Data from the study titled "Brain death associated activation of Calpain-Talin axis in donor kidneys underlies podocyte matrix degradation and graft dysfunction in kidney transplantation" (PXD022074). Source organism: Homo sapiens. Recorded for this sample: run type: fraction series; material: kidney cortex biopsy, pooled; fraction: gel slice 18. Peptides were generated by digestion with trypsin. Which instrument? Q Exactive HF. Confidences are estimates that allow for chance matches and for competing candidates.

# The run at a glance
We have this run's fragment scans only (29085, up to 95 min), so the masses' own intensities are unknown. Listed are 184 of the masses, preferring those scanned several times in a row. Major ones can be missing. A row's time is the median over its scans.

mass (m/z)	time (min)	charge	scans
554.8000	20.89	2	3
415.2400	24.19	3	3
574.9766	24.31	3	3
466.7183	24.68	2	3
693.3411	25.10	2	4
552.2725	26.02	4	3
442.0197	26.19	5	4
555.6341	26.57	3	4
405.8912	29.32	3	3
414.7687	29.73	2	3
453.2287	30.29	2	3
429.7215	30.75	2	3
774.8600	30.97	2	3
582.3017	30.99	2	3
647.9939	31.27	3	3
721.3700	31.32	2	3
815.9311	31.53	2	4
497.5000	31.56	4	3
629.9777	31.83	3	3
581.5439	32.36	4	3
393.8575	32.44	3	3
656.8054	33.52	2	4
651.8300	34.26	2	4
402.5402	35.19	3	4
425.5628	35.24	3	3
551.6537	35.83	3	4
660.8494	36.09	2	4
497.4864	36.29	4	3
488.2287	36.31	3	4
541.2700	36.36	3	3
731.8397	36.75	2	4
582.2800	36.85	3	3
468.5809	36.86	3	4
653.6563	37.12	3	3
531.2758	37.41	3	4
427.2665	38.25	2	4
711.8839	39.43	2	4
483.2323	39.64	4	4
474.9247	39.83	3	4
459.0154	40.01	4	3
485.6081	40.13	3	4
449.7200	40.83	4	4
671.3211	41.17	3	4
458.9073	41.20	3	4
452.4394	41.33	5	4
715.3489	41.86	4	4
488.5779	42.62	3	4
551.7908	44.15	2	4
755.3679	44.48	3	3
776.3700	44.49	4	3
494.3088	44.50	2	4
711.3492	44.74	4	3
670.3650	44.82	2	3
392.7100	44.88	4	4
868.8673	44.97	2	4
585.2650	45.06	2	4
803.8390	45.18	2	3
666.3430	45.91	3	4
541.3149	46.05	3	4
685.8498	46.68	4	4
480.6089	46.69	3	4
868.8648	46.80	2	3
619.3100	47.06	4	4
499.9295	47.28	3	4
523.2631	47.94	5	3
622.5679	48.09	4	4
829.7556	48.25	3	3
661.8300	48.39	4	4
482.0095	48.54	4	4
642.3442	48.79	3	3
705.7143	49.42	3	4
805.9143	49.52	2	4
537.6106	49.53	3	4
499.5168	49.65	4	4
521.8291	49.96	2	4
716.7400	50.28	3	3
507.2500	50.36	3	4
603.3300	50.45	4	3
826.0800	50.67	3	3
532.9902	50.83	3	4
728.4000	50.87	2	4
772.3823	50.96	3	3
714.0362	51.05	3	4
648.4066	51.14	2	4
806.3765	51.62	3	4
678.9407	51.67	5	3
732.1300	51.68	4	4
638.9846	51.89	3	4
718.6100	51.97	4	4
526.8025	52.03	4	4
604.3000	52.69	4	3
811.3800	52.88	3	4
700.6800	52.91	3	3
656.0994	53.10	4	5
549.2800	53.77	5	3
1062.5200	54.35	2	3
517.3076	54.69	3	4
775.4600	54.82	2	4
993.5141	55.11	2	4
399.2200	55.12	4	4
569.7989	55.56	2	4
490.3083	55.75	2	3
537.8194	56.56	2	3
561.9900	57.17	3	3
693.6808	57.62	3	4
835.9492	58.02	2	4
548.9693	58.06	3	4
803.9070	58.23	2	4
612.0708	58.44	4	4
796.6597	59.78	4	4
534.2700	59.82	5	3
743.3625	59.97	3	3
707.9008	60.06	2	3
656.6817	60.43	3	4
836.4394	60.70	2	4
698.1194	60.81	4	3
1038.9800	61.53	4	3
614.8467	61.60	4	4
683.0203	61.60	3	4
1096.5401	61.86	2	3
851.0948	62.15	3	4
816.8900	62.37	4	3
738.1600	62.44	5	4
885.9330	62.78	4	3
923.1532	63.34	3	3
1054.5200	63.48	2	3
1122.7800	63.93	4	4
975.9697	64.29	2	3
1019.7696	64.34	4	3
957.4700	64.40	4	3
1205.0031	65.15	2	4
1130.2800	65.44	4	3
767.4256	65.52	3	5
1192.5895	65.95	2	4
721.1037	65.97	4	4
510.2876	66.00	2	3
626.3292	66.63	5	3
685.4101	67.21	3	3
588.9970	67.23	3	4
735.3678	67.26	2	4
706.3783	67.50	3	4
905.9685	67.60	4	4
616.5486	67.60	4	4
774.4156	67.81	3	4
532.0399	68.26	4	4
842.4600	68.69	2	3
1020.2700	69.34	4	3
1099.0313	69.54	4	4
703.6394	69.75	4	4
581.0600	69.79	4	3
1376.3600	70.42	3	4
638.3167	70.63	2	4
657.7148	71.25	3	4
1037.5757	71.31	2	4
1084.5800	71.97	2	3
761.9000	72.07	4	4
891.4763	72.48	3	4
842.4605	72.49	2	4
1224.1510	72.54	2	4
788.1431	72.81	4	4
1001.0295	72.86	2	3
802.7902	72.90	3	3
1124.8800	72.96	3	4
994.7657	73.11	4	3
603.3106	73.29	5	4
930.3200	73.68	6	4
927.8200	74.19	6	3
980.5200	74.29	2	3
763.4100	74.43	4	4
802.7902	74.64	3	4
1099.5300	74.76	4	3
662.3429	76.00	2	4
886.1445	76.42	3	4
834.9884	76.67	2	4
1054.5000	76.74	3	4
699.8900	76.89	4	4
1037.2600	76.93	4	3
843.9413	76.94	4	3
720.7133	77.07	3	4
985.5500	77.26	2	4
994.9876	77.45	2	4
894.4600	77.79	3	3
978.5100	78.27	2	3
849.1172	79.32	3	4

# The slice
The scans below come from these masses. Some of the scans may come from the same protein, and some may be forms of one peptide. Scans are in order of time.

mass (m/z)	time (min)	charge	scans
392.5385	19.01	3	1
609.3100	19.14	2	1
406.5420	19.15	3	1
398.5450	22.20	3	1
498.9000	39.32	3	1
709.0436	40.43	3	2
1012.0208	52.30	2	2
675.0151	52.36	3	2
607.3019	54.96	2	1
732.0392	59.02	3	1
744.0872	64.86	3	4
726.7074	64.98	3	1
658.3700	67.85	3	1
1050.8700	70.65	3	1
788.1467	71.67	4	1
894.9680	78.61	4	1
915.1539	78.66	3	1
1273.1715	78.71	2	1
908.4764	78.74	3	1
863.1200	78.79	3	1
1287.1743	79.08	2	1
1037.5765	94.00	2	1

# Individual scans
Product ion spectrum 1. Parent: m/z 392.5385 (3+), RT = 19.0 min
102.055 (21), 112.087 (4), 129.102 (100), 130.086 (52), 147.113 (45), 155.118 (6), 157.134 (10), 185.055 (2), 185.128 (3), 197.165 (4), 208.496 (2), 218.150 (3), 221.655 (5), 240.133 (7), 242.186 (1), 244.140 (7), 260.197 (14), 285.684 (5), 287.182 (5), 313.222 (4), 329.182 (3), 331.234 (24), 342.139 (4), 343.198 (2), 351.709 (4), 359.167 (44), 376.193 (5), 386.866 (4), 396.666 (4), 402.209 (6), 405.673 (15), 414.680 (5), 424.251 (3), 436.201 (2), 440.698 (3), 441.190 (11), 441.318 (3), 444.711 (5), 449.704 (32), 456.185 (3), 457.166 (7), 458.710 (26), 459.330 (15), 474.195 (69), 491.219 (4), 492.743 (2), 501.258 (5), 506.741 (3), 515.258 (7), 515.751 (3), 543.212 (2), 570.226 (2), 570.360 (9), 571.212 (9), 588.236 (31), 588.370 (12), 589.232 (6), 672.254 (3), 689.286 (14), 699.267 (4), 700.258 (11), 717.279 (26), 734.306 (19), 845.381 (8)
Possible identities:
* RSDDNEKALK 0.99
Marked peaks:
147.113  y1
260.197  y2
331.234  y3
459.330  y4
588.370  y5
351.709  y6++
244.140  b2
359.167  b3
474.195  b4
588.236  b5
717.279  b6
845.381  b7
458.710  b8++
515.258  b9++
129.102  y1-H2O
130.086  y1-NH3
242.186  y2-H2O
313.222  y3-H2O
441.318  y4-H2O
221.655  y4-NH3++
570.360  y5-H2O
285.684  y5-H2O++
343.198  y6-NH3++
342.139  b3-NH3
456.185  b4-H2O
457.166  b4-NH3
570.226  b5-H2O
571.212  b5-NH3
699.267  b6-H2O
700.258  b6-NH3
414.680  b7-NH3++
449.704  b8-H2O++
506.741  b9-NH3++
689.286  a6
386.866  parent-NH3+++
157.134  AL-CO internal
185.128  AL internal
329.182  EKA internal
102.055  imm. E
112.087  imm. R-NH3

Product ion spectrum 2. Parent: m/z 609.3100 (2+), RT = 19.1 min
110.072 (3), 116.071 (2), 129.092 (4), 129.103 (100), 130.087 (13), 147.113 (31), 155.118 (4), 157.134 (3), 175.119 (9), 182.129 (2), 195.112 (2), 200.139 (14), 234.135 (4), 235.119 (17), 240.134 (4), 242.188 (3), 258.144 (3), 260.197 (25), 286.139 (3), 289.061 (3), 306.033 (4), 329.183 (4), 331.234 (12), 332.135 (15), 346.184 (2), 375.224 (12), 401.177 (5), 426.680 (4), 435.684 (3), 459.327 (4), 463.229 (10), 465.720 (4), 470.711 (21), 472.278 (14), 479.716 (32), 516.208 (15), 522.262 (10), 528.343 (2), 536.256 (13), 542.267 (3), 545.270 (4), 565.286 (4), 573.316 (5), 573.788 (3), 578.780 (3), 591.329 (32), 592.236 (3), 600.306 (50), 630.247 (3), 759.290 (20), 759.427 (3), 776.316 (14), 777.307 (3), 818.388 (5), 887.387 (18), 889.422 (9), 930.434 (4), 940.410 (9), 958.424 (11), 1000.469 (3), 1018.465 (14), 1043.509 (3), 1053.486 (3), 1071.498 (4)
Compared with scan 1, the neutral mass is about 42.01 Da heavier. Recurring here: scan 1's y1, y2, y3 and y4. Moved by the same mass: scan 1's b3 to 401.177, b4 to 516.208, b5 to 630.247, b6 to 759.290, b7 to 887.387.
Possible identities:
* (ac)-RSDDNEKALK 0.70
Marked peaks:
147.113  y1
260.197  y2
331.234  y3
459.327  y4
401.177  b3
516.208  b4
630.247  b5
759.290  b6
887.387  b7
958.424  b8
479.716  b8++
1071.498  b9
536.256  b9++
129.103  y1-H2O
130.087  y1-NH3
242.188  y2-H2O
435.684  b7-NH3++
940.410  b8-H2O
470.711  b8-H2O++
1053.486  b9-H2O
930.434  a8
1043.509  a9
600.306  parent-H2O++
200.139  KA internal
240.134  EK-H2O internal
258.144  EK internal
329.183  EKA internal

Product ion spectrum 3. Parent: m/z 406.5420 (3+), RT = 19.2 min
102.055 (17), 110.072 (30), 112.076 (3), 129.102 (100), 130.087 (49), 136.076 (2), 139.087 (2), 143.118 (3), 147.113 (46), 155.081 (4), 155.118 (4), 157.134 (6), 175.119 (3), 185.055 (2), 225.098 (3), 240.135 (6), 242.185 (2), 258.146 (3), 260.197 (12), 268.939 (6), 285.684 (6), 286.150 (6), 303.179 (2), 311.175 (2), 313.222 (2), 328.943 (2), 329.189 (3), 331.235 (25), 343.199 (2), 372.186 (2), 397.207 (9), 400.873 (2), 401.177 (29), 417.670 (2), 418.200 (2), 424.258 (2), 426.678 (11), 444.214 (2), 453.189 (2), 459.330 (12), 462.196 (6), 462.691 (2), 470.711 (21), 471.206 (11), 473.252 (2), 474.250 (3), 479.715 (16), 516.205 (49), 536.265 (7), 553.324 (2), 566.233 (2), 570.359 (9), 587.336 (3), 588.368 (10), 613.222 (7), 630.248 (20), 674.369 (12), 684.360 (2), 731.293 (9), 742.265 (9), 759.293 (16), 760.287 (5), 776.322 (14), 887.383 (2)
Compared with scan 1, the neutral mass is about 42.01 Da heavier. The peaks in common include that scan's y1, y2, y3, y4 and y5. Moved by the same mass: that scan's b2 to 286.150, b3 to 401.177, b4 to 516.205, b5 to 630.248, b6 to 759.293.
Possible identities:
* (ac)-RSDDNEKALK 0.85
Marked peaks:
147.113  y1
260.197  y2
331.235  y3
459.330  y4
588.368  y5
286.150  b2
401.177  b3
516.205  b4
630.248  b5
759.293  b6
887.383  b7
479.715  b8++
129.102  y1-H2O
130.087  y1-NH3
242.185  y2-H2O
313.222  y3-H2O
570.359  y5-H2O
285.684  y5-H2O++
343.199  y6-NH3++
613.222  b5-NH3
742.265  b6-NH3
470.711  b8-H2O++
471.206  b8-NH3++
731.293  a6
240.135  EK-H2O internal
258.146  EK internal
372.186  NEK internal
102.055  imm. E

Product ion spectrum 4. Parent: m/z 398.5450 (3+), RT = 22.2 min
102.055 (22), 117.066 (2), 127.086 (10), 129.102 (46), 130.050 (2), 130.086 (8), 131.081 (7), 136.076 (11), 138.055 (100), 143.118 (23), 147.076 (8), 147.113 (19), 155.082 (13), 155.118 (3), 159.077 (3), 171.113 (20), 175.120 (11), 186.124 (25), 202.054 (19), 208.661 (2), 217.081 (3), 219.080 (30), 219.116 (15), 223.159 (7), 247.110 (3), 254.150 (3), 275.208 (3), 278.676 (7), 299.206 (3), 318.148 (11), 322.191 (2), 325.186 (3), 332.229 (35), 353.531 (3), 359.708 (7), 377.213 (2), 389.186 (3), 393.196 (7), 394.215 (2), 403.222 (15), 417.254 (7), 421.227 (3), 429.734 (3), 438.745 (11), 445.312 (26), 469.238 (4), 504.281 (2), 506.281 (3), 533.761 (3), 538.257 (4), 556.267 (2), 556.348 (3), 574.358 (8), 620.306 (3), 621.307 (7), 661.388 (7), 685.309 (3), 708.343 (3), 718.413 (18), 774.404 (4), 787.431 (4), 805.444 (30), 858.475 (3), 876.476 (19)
Possible identities:
* AM(ox)VASGSELGKK 0.99
Marked peaks:
147.113  y1
275.208  y2
332.229  y3
445.312  y4
223.159  y4++
574.358  y5
661.388  y6
718.413  y7
359.708  y7++
805.444  y8
403.222  y8++
876.476  y9
438.745  y9++
219.080  b2
318.148  b3
389.186  b4
129.102  y1-H2O
130.086  y1-NH3
556.348  y5-H2O
278.676  y5-H2O++
322.191  y6-H2O++
787.431  y8-H2O
394.215  y8-H2O++
858.475  y9-H2O
429.734  y9-H2O++
155.082  b2-CH4SO
254.150  b3-CH4SO
325.186  b4-CH4SO
469.238  b6-CH4SO
377.213  parent-CH4SO+++
131.081  AS-CO internal
143.118  VA-CO internal
159.077  AS internal
171.113  VA internal
186.124  GK internal
217.081  SE internal
219.116  M(ox)V-CO internal
247.110  M(ox)V internal
299.206  LGK internal
102.055  imm. E

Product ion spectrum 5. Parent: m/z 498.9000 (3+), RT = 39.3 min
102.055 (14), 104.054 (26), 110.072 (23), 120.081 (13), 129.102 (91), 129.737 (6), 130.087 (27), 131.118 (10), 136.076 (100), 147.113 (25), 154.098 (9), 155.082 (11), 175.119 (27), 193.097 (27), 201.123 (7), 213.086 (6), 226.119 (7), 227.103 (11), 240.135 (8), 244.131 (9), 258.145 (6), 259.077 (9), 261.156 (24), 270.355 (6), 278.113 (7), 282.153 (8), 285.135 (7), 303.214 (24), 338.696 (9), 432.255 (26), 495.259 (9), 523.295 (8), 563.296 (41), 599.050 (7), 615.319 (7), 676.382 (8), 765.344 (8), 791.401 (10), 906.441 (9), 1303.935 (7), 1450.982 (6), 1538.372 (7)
Possible identities:
* QAEM(ox)LDDLMEKR 0.90
Marked peaks:
175.119  y1
303.214  y2
432.255  y3
563.296  y4
282.153  y4++
676.382  y5
338.696  y5++
791.401  y6
906.441  y7
102.055  imm. E
104.054  imm. M

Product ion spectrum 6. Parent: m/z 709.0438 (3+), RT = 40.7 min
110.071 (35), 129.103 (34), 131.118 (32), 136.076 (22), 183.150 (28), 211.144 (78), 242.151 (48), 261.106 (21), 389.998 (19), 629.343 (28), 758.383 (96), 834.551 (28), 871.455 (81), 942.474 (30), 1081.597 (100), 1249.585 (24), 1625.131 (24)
Possible identities:
* LQAYHTQTTPLIEYYRK 0.90
Marked peaks:
629.343  y4
758.383  y5
871.455  y6
1081.597  y8
942.474  y15++
242.151  b2
129.103  y1-H2O
183.150  PL-CO internal
211.144  PL internal
110.071  imm. H
136.076  imm. Y

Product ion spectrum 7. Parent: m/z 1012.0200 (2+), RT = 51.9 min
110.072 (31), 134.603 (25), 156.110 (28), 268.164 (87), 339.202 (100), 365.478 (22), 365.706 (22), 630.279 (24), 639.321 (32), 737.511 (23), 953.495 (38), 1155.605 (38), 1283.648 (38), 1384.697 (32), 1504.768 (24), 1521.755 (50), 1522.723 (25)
Possible identities:
* (+26)-LQAYHTQTTPLIEYYR 0.85
Marked peaks:
630.279  y4
953.495  y7
1155.605  y9
1283.648  y10
1384.697  y11
1521.755  y12
268.164  b2
339.202  b3
639.321  b5
1504.768  b13-H2O
110.072  imm. H

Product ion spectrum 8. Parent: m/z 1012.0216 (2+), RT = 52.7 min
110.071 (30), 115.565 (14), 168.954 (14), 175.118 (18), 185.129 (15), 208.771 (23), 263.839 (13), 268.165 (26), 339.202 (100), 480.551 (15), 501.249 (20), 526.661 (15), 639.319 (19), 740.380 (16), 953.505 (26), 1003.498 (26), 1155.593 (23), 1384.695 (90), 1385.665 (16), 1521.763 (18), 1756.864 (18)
Same precursor as scan 7. Recurring here: scan 7's b2, b3, b5, y7, y9, y11 and y12.
Possible identities:
* (+26)-LQAYHTQTTPLIEYYR 0.90
Marked peaks:
175.118  y1
501.249  y3
953.505  y7
1155.593  y9
1384.695  y11
1521.763  y12
268.165  b2
339.202  b3
639.319  b5
740.380  b6
1003.498  parent-NH3++
110.071  imm. H

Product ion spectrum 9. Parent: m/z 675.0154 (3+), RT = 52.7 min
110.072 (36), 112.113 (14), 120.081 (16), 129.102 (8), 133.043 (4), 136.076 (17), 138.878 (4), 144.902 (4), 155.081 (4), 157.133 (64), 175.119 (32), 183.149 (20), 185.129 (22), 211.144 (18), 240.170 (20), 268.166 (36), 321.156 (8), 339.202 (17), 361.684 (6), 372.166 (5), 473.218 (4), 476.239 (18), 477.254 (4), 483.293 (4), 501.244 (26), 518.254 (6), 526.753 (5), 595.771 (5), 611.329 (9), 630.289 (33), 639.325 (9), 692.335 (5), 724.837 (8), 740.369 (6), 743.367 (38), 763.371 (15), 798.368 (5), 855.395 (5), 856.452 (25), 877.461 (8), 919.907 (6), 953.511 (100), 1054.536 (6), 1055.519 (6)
The same neutral mass as scan 7, in a different charge state. The peaks in common include that scan's b2, b3, b5, y4 and y7.
Possible identities:
* (+26)-LQAYHTQTTPLIEYYR 0.90
Marked peaks:
175.119  y1
501.244  y3
630.289  y4
743.367  y5
856.452  y6
953.511  y7
477.254  y7++
1054.536  y8
268.166  b2
339.202  b3
639.325  b5
740.369  b6
321.156  y2-NH3
361.684  b6-H2O++
476.239  b8-H2O++
526.753  b9-H2O++
112.113  a1
240.170  a2
611.329  a5
183.149  PL-CO internal
211.144  PL internal
372.166  AYH internal
110.072  imm. H
136.076  imm. Y

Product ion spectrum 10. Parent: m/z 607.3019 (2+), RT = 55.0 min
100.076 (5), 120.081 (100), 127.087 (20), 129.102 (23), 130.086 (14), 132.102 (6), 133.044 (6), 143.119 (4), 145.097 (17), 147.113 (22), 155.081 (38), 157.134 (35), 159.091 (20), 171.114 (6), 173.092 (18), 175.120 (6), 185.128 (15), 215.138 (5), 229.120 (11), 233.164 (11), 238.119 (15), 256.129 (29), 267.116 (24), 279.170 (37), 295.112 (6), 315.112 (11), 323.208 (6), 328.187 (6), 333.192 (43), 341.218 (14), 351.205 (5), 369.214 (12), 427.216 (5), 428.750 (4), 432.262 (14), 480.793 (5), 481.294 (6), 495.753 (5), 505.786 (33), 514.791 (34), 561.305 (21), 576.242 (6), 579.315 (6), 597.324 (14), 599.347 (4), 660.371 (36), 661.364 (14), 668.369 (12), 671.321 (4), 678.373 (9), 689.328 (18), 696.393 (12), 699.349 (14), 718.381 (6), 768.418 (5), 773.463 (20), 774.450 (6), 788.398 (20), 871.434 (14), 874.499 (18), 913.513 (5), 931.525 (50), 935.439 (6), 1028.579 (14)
Possible identities:
* ATC(cam)KDLVM(ox)FI 0.99
Marked peaks:
132.102  y1
279.170  y2
173.092  b2
576.242  b5
689.328  b6
788.398  b7
935.439  b8
155.081  b2-H2O
315.112  b3-H2O
671.321  b6-H2O
871.434  b8-CH4SO
145.097  a2
328.187  DLV internal
120.081  imm. F
133.044  imm. C(cam)
Probably mixed in: LAPGTIVEVWK (2+), giving y1 147.113, b2 185.128, y2 333.192, y3 432.262, y4 561.305, y5 660.371, y7 874.499, y8 931.525, y9 1028.579

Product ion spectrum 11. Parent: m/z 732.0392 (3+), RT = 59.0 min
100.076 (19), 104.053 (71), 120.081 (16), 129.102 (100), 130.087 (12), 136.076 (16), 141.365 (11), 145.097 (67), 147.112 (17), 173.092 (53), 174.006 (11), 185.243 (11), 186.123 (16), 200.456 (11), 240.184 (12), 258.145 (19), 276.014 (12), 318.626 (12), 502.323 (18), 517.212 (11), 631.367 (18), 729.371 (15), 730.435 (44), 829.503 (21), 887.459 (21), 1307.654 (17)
Possible identities:
* ATMDAGKLVSDEM(ox)VVELIEK 0.90
Marked peaks:
147.112  y1
502.323  y4
631.367  y5
730.435  y6
829.503  y7
173.092  b2
887.459  b9
129.102  y1-H2O
130.087  y1-NH3
258.145  y2-H2O
145.097  a2
186.123  GK internal
104.053  imm. M

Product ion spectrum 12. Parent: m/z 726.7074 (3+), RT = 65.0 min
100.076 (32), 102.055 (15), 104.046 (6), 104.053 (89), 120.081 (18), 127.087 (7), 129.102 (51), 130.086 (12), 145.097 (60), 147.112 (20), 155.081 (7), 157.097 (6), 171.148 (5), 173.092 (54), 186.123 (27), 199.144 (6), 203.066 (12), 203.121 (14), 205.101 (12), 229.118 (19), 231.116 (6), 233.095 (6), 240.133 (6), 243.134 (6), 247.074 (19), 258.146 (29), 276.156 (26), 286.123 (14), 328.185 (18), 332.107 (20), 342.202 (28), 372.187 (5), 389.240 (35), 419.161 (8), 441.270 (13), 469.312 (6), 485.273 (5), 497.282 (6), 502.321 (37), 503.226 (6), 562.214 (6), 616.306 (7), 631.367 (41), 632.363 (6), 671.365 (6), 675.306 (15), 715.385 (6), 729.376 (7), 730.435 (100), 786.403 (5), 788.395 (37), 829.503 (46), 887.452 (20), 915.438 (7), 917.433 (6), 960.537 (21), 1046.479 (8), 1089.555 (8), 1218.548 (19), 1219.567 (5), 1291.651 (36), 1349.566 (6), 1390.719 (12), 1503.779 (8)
Relative to scan 11, the neutral mass is about 16.00 Da lighter. The peaks in common include that scan's b2, b9, y1, y4, y5, y6 and y7.
Possible identities:
* ATMDAGKLVSDEMVVELIEK 0.99
Marked peaks:
147.112  y1
276.156  y2
389.240  y3
502.321  y4
631.367  y5
730.435  y6
829.503  y7
960.537  y8
1291.651  y11
1390.719  y12
1503.779  y13
173.092  b2
419.161  b4
675.306  b7
788.395  b8
887.452  b9
1218.548  b12
129.102  y1-H2O
130.086  y1-NH3
258.146  y2-H2O
155.081  b2-H2O
286.123  b3-H2O
145.097  a2
1089.555  parent++
171.148  VV-CO internal
186.123  GK internal
199.144  VV internal
203.066  SD internal
203.121  MV-CO internal
205.101  TM-CO internal
229.118  VE internal
231.116  MV internal
233.095  TM internal
243.134  EL internal
247.074  MD internal
328.185  VVE internal
332.107  SDE internal
342.202  VEL internal
372.187  DAGK internal
441.270  VVEL internal
102.055  imm. E
104.053  imm. M

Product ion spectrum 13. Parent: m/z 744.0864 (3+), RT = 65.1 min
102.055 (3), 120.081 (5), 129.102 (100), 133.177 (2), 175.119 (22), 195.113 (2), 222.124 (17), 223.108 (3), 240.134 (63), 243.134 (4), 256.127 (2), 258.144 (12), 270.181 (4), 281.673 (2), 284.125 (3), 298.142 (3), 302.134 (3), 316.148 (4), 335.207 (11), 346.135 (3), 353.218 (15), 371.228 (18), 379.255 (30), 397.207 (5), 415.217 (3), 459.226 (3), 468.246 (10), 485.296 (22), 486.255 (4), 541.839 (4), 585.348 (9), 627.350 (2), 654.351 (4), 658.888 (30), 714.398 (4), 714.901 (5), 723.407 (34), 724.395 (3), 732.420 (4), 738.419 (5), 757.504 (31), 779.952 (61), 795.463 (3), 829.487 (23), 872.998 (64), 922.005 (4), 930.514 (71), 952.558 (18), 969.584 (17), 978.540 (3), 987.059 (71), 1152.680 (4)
Possible identities:
* EKLDSVIEFSIPDSLLIRR 0.99
Marked peaks:
175.119  y1
757.504  y6
379.255  y6++
969.584  y8
485.296  y8++
541.839  y9++
585.348  y10++
658.888  y11++
723.407  y12++
779.952  y13++
829.487  y14++
872.998  y15++
930.514  y16++
987.059  y17++
258.144  b2
371.228  b3
486.255  b4
952.558  y8-NH3
1152.680  y10-NH3
714.398  y12-H2O++
714.901  y12-NH3++
922.005  y16-NH3++
978.540  y17-NH3++
240.134  b2-H2O
353.218  b3-H2O
468.246  b4-H2O
654.351  b6-H2O
102.055  a1
738.419  parent-NH3+++
243.134  IE internal
284.125  DSV-H2O internal
298.142  LDS-H2O internal
302.134  DSV internal
316.148  LDS internal
415.217  LDSV internal
120.081  imm. F

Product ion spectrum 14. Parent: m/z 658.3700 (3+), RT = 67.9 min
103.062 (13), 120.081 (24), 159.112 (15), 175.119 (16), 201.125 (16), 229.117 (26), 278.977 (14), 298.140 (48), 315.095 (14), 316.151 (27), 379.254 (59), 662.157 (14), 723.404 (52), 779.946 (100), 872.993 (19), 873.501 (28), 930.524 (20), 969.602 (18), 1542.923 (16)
Compared with scan 13, the neutral mass is about 257.15 Da lighter. Recurring here: that scan's y1, y6++, y12++, y13++, y15++ and y16++.
Possible identities:
* LDSVIEFSIPDSLLIRR 0.90
Marked peaks:
175.119  y1
379.254  y6++
723.404  y12++
779.946  y13++
872.993  y15++
930.524  y16++
229.117  b2
316.151  b3
298.140  b3-H2O
201.125  a2
120.081  imm. F
873.501  y15++ isotope

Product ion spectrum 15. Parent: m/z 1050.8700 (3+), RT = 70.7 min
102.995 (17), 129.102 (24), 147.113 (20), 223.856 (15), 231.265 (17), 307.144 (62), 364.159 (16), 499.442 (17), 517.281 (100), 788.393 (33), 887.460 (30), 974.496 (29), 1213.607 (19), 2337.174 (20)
Possible identities:
* ATMDAGKLVSDEM(ox)VVELIEKNLETPLC(cam)K isolated at M+1 0.60
Marked peaks:
147.113  y1
307.144  y2
517.281  y4
788.393  b8
887.460  b9
974.496  b10
129.102  y1-H2O
1213.607  y10-H2O

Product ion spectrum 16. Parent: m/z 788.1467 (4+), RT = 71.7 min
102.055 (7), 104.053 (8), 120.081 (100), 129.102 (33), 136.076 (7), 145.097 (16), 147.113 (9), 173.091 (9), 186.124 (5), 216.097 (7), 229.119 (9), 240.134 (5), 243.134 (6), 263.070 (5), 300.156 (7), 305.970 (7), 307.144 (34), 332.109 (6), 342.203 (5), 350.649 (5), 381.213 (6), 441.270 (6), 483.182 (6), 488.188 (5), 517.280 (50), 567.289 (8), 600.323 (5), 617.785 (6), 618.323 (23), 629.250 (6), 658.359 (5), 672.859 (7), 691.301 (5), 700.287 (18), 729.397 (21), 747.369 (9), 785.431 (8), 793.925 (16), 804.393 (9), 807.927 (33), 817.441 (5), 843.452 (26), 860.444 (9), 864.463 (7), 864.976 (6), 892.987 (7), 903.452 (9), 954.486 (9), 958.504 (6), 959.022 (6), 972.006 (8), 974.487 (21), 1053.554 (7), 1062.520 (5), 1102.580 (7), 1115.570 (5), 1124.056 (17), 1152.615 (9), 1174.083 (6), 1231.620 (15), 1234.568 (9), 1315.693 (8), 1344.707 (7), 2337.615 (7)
Possible identities:
* ATM(ox)DAGKLVSDEMVVELIEKNLETPLC(cam)K 0.99
Marked peaks:
147.113  y1
307.144  y2
517.280  y4
618.323  y5
747.369  y6
860.444  y7
974.487  y8
1102.580  y9
1231.620  y10
1344.707  y11
672.859  y11++
729.397  y12++
793.925  y13++
843.452  y14++
892.987  y15++
958.504  y16++
1124.056  y19++
173.091  b2
691.301  b7
804.393  b8
903.452  b9
1234.568  b12
617.785  b12++
129.102  y1-H2O
600.323  y5-H2O
488.188  b5-H2O
145.097  a2
332.109  SDE internal
441.270  VVEL internal
102.055  imm. E
104.053  imm. M
Probably mixed in: QENQEAVGGFFSQIGELYVVHHLWAYK (4+), giving y3 381.213, y4 567.289, b5 629.250, b6 700.287, y7 954.486, y8 1053.554, y9 1152.615

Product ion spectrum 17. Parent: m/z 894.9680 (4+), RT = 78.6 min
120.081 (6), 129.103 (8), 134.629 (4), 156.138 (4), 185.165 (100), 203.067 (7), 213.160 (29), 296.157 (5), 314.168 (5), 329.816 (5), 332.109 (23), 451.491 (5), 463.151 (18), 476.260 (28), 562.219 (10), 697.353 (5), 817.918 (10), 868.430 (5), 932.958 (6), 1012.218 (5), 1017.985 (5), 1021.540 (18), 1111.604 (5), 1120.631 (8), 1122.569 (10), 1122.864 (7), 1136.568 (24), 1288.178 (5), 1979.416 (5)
Possible identities:
* LVSDEMVVELIEKNLETPLC(cam)KN(deam)GFLLDGFPR 0.90
Marked peaks:
476.260  y4
1021.540  y9
1136.568  y10
817.918  y14++
868.430  y15++
932.958  y16++
1288.178  y22++
213.160  b2
185.165  a2
203.067  SD internal
332.109  SDE internal
463.151  SDEM internal
120.081  imm. F

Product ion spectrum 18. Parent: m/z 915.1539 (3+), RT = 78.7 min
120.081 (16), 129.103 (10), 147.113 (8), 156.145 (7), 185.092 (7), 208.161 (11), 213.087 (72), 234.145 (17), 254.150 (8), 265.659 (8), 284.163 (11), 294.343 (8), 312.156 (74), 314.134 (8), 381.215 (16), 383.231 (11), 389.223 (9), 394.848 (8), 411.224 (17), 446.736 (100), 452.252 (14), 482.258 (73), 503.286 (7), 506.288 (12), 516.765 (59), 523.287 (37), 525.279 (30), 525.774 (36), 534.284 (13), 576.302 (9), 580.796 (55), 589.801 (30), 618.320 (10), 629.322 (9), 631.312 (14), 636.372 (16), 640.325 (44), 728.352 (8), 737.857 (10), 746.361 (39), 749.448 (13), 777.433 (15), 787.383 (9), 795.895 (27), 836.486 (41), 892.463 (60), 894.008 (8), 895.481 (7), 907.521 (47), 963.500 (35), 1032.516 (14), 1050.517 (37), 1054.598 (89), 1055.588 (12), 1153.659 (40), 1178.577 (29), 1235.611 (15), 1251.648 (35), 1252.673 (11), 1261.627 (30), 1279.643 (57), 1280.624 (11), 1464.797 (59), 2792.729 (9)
Possible identities:
* (ac)-RGIHSAIDASQTPDVVFASILAAFSK 0.60
Marked peaks:
147.113  y1
234.145  y2
381.215  y3
452.252  y4
523.287  y5
636.372  y6
749.448  y7
836.486  y8
907.521  y9
1054.598  y10
1153.659  y11
1464.797  y14
506.288  b4
777.433  b7
389.223  b7++
892.463  b8
446.736  b8++
963.500  b9
482.258  b9++
1050.517  b10
525.774  b10++
1178.577  b11
589.801  b11++
1279.643  b12
640.325  b12++
746.361  b14++
795.895  b15++
129.103  y1-H2O
1032.516  b10-H2O
516.765  b10-H2O++
580.796  b11-H2O++
1261.627  b12-H2O
631.312  b12-H2O++
737.857  b14-NH3++
787.383  b15-NH3++
1251.648  a12
185.092  PD-CO internal
213.087  PD internal
312.156  PDV internal
314.134  TPD internal
411.224  PDVV internal
120.081  imm. F

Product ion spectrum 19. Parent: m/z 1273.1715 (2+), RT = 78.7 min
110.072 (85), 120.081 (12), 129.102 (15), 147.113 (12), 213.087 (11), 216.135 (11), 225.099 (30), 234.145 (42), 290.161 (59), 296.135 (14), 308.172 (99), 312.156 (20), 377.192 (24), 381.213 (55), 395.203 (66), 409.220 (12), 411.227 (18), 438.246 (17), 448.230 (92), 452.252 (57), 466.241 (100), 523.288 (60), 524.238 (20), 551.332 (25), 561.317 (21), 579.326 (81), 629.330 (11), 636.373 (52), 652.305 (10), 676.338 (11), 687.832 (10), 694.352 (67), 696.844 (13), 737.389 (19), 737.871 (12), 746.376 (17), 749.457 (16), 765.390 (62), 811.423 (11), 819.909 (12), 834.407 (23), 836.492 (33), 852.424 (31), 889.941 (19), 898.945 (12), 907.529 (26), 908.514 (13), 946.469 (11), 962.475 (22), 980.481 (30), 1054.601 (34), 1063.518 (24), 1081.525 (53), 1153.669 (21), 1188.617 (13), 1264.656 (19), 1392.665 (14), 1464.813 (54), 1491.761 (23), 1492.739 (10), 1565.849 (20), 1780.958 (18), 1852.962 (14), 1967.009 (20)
Possible identities:
* GIHSAIDASQTPDVVFASILAAFSK 0.99
Marked peaks:
147.113  y1
234.145  y2
381.213  y3
452.252  y4
523.288  y5
636.373  y6
749.457  y7
836.492  y8
907.529  y9
1054.601  y10
1153.669  y11
1464.813  y14
1565.849  y15
1780.958  y17
1967.009  y19
308.172  b3
395.203  b4
466.241  b5
579.326  b6
694.352  b7
765.390  b8
852.424  b9
980.481  b10
1081.525  b11
1392.665  b14
696.844  b14++
1491.761  b15
746.376  b15++
819.909  b16++
898.945  b18++
129.102  y1-H2O
216.135  y2-H2O
290.161  b3-H2O
377.192  b4-H2O
448.230  b5-H2O
561.317  b6-H2O
676.338  b7-H2O
834.407  b9-H2O
962.475  b10-H2O
1063.518  b11-H2O
687.832  b14-H2O++
737.871  b15-NH3++
889.941  b18-H2O++
438.246  a5
551.332  a6
1264.656  parent-NH3++
213.087  PD internal
225.099  HS internal
296.135  HSA internal
312.156  PDV internal
409.220  IHSA internal
411.227  PDVV internal
629.330  PDVVFA internal
110.072  imm. H
120.081  imm. F

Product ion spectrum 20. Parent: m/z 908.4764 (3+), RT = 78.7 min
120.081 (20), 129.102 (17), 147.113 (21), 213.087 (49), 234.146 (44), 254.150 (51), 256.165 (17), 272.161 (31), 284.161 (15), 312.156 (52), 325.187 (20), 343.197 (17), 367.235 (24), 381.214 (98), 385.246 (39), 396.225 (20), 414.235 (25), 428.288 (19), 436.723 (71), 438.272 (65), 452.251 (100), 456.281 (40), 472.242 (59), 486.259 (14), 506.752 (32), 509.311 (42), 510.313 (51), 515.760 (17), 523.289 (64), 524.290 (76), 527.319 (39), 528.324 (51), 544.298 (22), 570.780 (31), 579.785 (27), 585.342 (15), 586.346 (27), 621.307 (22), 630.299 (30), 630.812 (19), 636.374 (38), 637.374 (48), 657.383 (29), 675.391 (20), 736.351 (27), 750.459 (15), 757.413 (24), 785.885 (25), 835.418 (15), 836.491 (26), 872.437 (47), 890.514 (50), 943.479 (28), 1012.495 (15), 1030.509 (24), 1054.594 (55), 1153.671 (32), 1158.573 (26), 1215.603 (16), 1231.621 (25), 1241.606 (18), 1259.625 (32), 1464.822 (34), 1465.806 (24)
Possible identities: none found

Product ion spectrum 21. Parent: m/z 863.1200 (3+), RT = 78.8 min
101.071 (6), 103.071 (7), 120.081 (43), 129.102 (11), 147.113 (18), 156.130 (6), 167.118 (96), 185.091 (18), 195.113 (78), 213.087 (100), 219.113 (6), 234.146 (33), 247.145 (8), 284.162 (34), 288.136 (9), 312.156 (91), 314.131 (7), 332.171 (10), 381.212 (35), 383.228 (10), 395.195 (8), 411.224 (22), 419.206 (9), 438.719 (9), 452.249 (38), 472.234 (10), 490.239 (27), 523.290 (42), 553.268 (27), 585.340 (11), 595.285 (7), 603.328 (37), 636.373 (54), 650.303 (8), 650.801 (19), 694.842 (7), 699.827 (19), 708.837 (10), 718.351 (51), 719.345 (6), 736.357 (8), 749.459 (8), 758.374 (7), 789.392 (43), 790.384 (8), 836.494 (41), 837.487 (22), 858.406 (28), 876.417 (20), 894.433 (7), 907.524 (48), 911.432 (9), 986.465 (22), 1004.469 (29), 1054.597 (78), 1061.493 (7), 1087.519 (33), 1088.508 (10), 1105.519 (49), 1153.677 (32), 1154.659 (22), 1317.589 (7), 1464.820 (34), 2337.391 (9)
Compared with scan 19, the neutral mass is about 42.01 Da heavier. Shared peaks include that scan's y5, y6, y7, y8, y9, y10, y11 and y14. Moved by the same mass: scan 19's b7 to 736.357, b9 to 894.433.
Possible identities:
* (ac)-GIHSAIDASQTPDVVFASILAAFSK 0.85
Marked peaks:
147.113  y1
234.146  y2
381.212  y3
452.249  y4
523.290  y5
636.373  y6
749.459  y7
836.494  y8
907.524  y9
1054.597  y10
1153.677  y11
1464.820  y14
219.113  b4++
736.357  b7
894.433  b9
876.417  b17++
129.102  y1-H2O
195.113  b2-H2O
332.171  b3-H2O
419.206  b4-H2O
490.239  b5-H2O
603.328  b6-H2O
718.351  b7-H2O
789.392  b8-H2O
395.195  b8-H2O++
438.719  b9-H2O++
1004.469  b10-H2O
1105.519  b11-H2O
553.268  b11-H2O++
1317.589  b13-H2O
708.837  b14-H2O++
758.374  b15-H2O++
911.432  b18-NH3++
185.091  PD-CO internal
213.087  PD internal
247.145  VF internal
312.156  PDV internal
411.224  PDVV internal
101.071  imm. Q
120.081  imm. F

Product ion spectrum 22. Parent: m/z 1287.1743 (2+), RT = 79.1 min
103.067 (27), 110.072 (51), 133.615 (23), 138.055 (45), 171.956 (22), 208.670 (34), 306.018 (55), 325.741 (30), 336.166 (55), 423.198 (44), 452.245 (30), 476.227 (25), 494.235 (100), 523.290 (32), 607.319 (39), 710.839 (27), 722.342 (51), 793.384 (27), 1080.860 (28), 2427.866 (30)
Possible identities:
* (fo)-GIHSAIDASQTPDVVFASILAAFSK 0.40
Marked peaks:
452.245  y4
523.290  y5
336.166  b3
423.198  b4
494.235  b5
607.319  b6
722.342  b7
793.384  b8
710.839  b14++
476.227  b5-H2O
110.072  imm. H

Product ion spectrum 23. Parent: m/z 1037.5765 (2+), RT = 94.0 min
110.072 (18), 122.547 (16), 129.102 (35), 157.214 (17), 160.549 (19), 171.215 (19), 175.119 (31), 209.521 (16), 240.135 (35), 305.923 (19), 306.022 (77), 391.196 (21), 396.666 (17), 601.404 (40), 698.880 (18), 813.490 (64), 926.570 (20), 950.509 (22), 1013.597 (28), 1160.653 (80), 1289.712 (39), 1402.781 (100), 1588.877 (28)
Relative to scan 13, this peptide measures about 156.10 Da lighter. The peaks in common include scan 13's y1. Moved by the same mass: that scan's y6 to 601.404 (y5 here), y8 to 813.490 (y7 here).
Possible identities:
* EKLDSVIEFSIPDSLLIR 0.99
Marked peaks:
175.119  y1
601.404  y5
813.490  y7
926.570  y8
1013.597  y9
1160.653  y10
1289.712  y11
1402.781  y12
1588.877  y14
950.509  b17++
240.135  b2-H2O

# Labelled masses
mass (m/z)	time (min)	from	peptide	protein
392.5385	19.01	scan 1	RSDDNEKALK	AK2
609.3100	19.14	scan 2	(ac)-RSDDNEKALK (uncertain)	AK2, if the peptide is right
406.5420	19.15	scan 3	(ac)-RSDDNEKALK	AK2
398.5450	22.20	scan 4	AM(ox)VASGSELGKK	AK2
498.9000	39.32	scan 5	QAEM(ox)LDDLMEKR	AK2
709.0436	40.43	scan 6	LQAYHTQTTPLIEYYRK	AK2
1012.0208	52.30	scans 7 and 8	(+26)-LQAYHTQTTPLIEYYR	AK2
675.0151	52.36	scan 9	(+26)-LQAYHTQTTPLIEYYR	AK2
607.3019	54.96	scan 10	ATC(cam)KDLVM(ox)FI	AK2
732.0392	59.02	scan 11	ATMDAGKLVSDEM(ox)VVELIEK	AK2
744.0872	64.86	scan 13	EKLDSVIEFSIPDSLLIRR	AK2
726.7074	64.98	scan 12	ATMDAGKLVSDEMVVELIEK	AK2
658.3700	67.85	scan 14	LDSVIEFSIPDSLLIRR	AK2
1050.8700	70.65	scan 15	ATMDAGKLVSDEM(ox)VVELIEKNLETPLC(cam)K isolated at M+1 (uncertain)	AK2, if the peptide is right
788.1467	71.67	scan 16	ATM(ox)DAGKLVSDEMVVELIEKNLETPLC(cam)K	AK2
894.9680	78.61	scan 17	LVSDEMVVELIEKNLETPLC(cam)KN(deam)GFLLDGFPR	AK2
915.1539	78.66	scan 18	(ac)-RGIHSAIDASQTPDVVFASILAAFSK (uncertain)	AK2, if the peptide is right
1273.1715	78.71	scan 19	GIHSAIDASQTPDVVFASILAAFSK	AK2
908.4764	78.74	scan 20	no label	-
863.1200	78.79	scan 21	(ac)-GIHSAIDASQTPDVVFASILAAFSK	AK2
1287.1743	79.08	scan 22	(fo)-GIHSAIDASQTPDVVFASILAAFSK (only a guess)	AK2, if the peptide is right
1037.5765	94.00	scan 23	EKLDSVIEFSIPDSLLIR	AK2

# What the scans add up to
- Scans 1, 3, 4, 5, 6, 7, 8, 9, 10, 11, 12, 13, 14, 16, 17, 19, 21 and 23: 13 peptides of Adenylate kinase 2, mitochondrial (AK2, P54819). These scans cover residues 52-63, 66-103, 107-118, 120-138, 175-184, 187-203 and 205-239 of its 239 residues. Scans 2, 15, 18 and 22 may belong here too.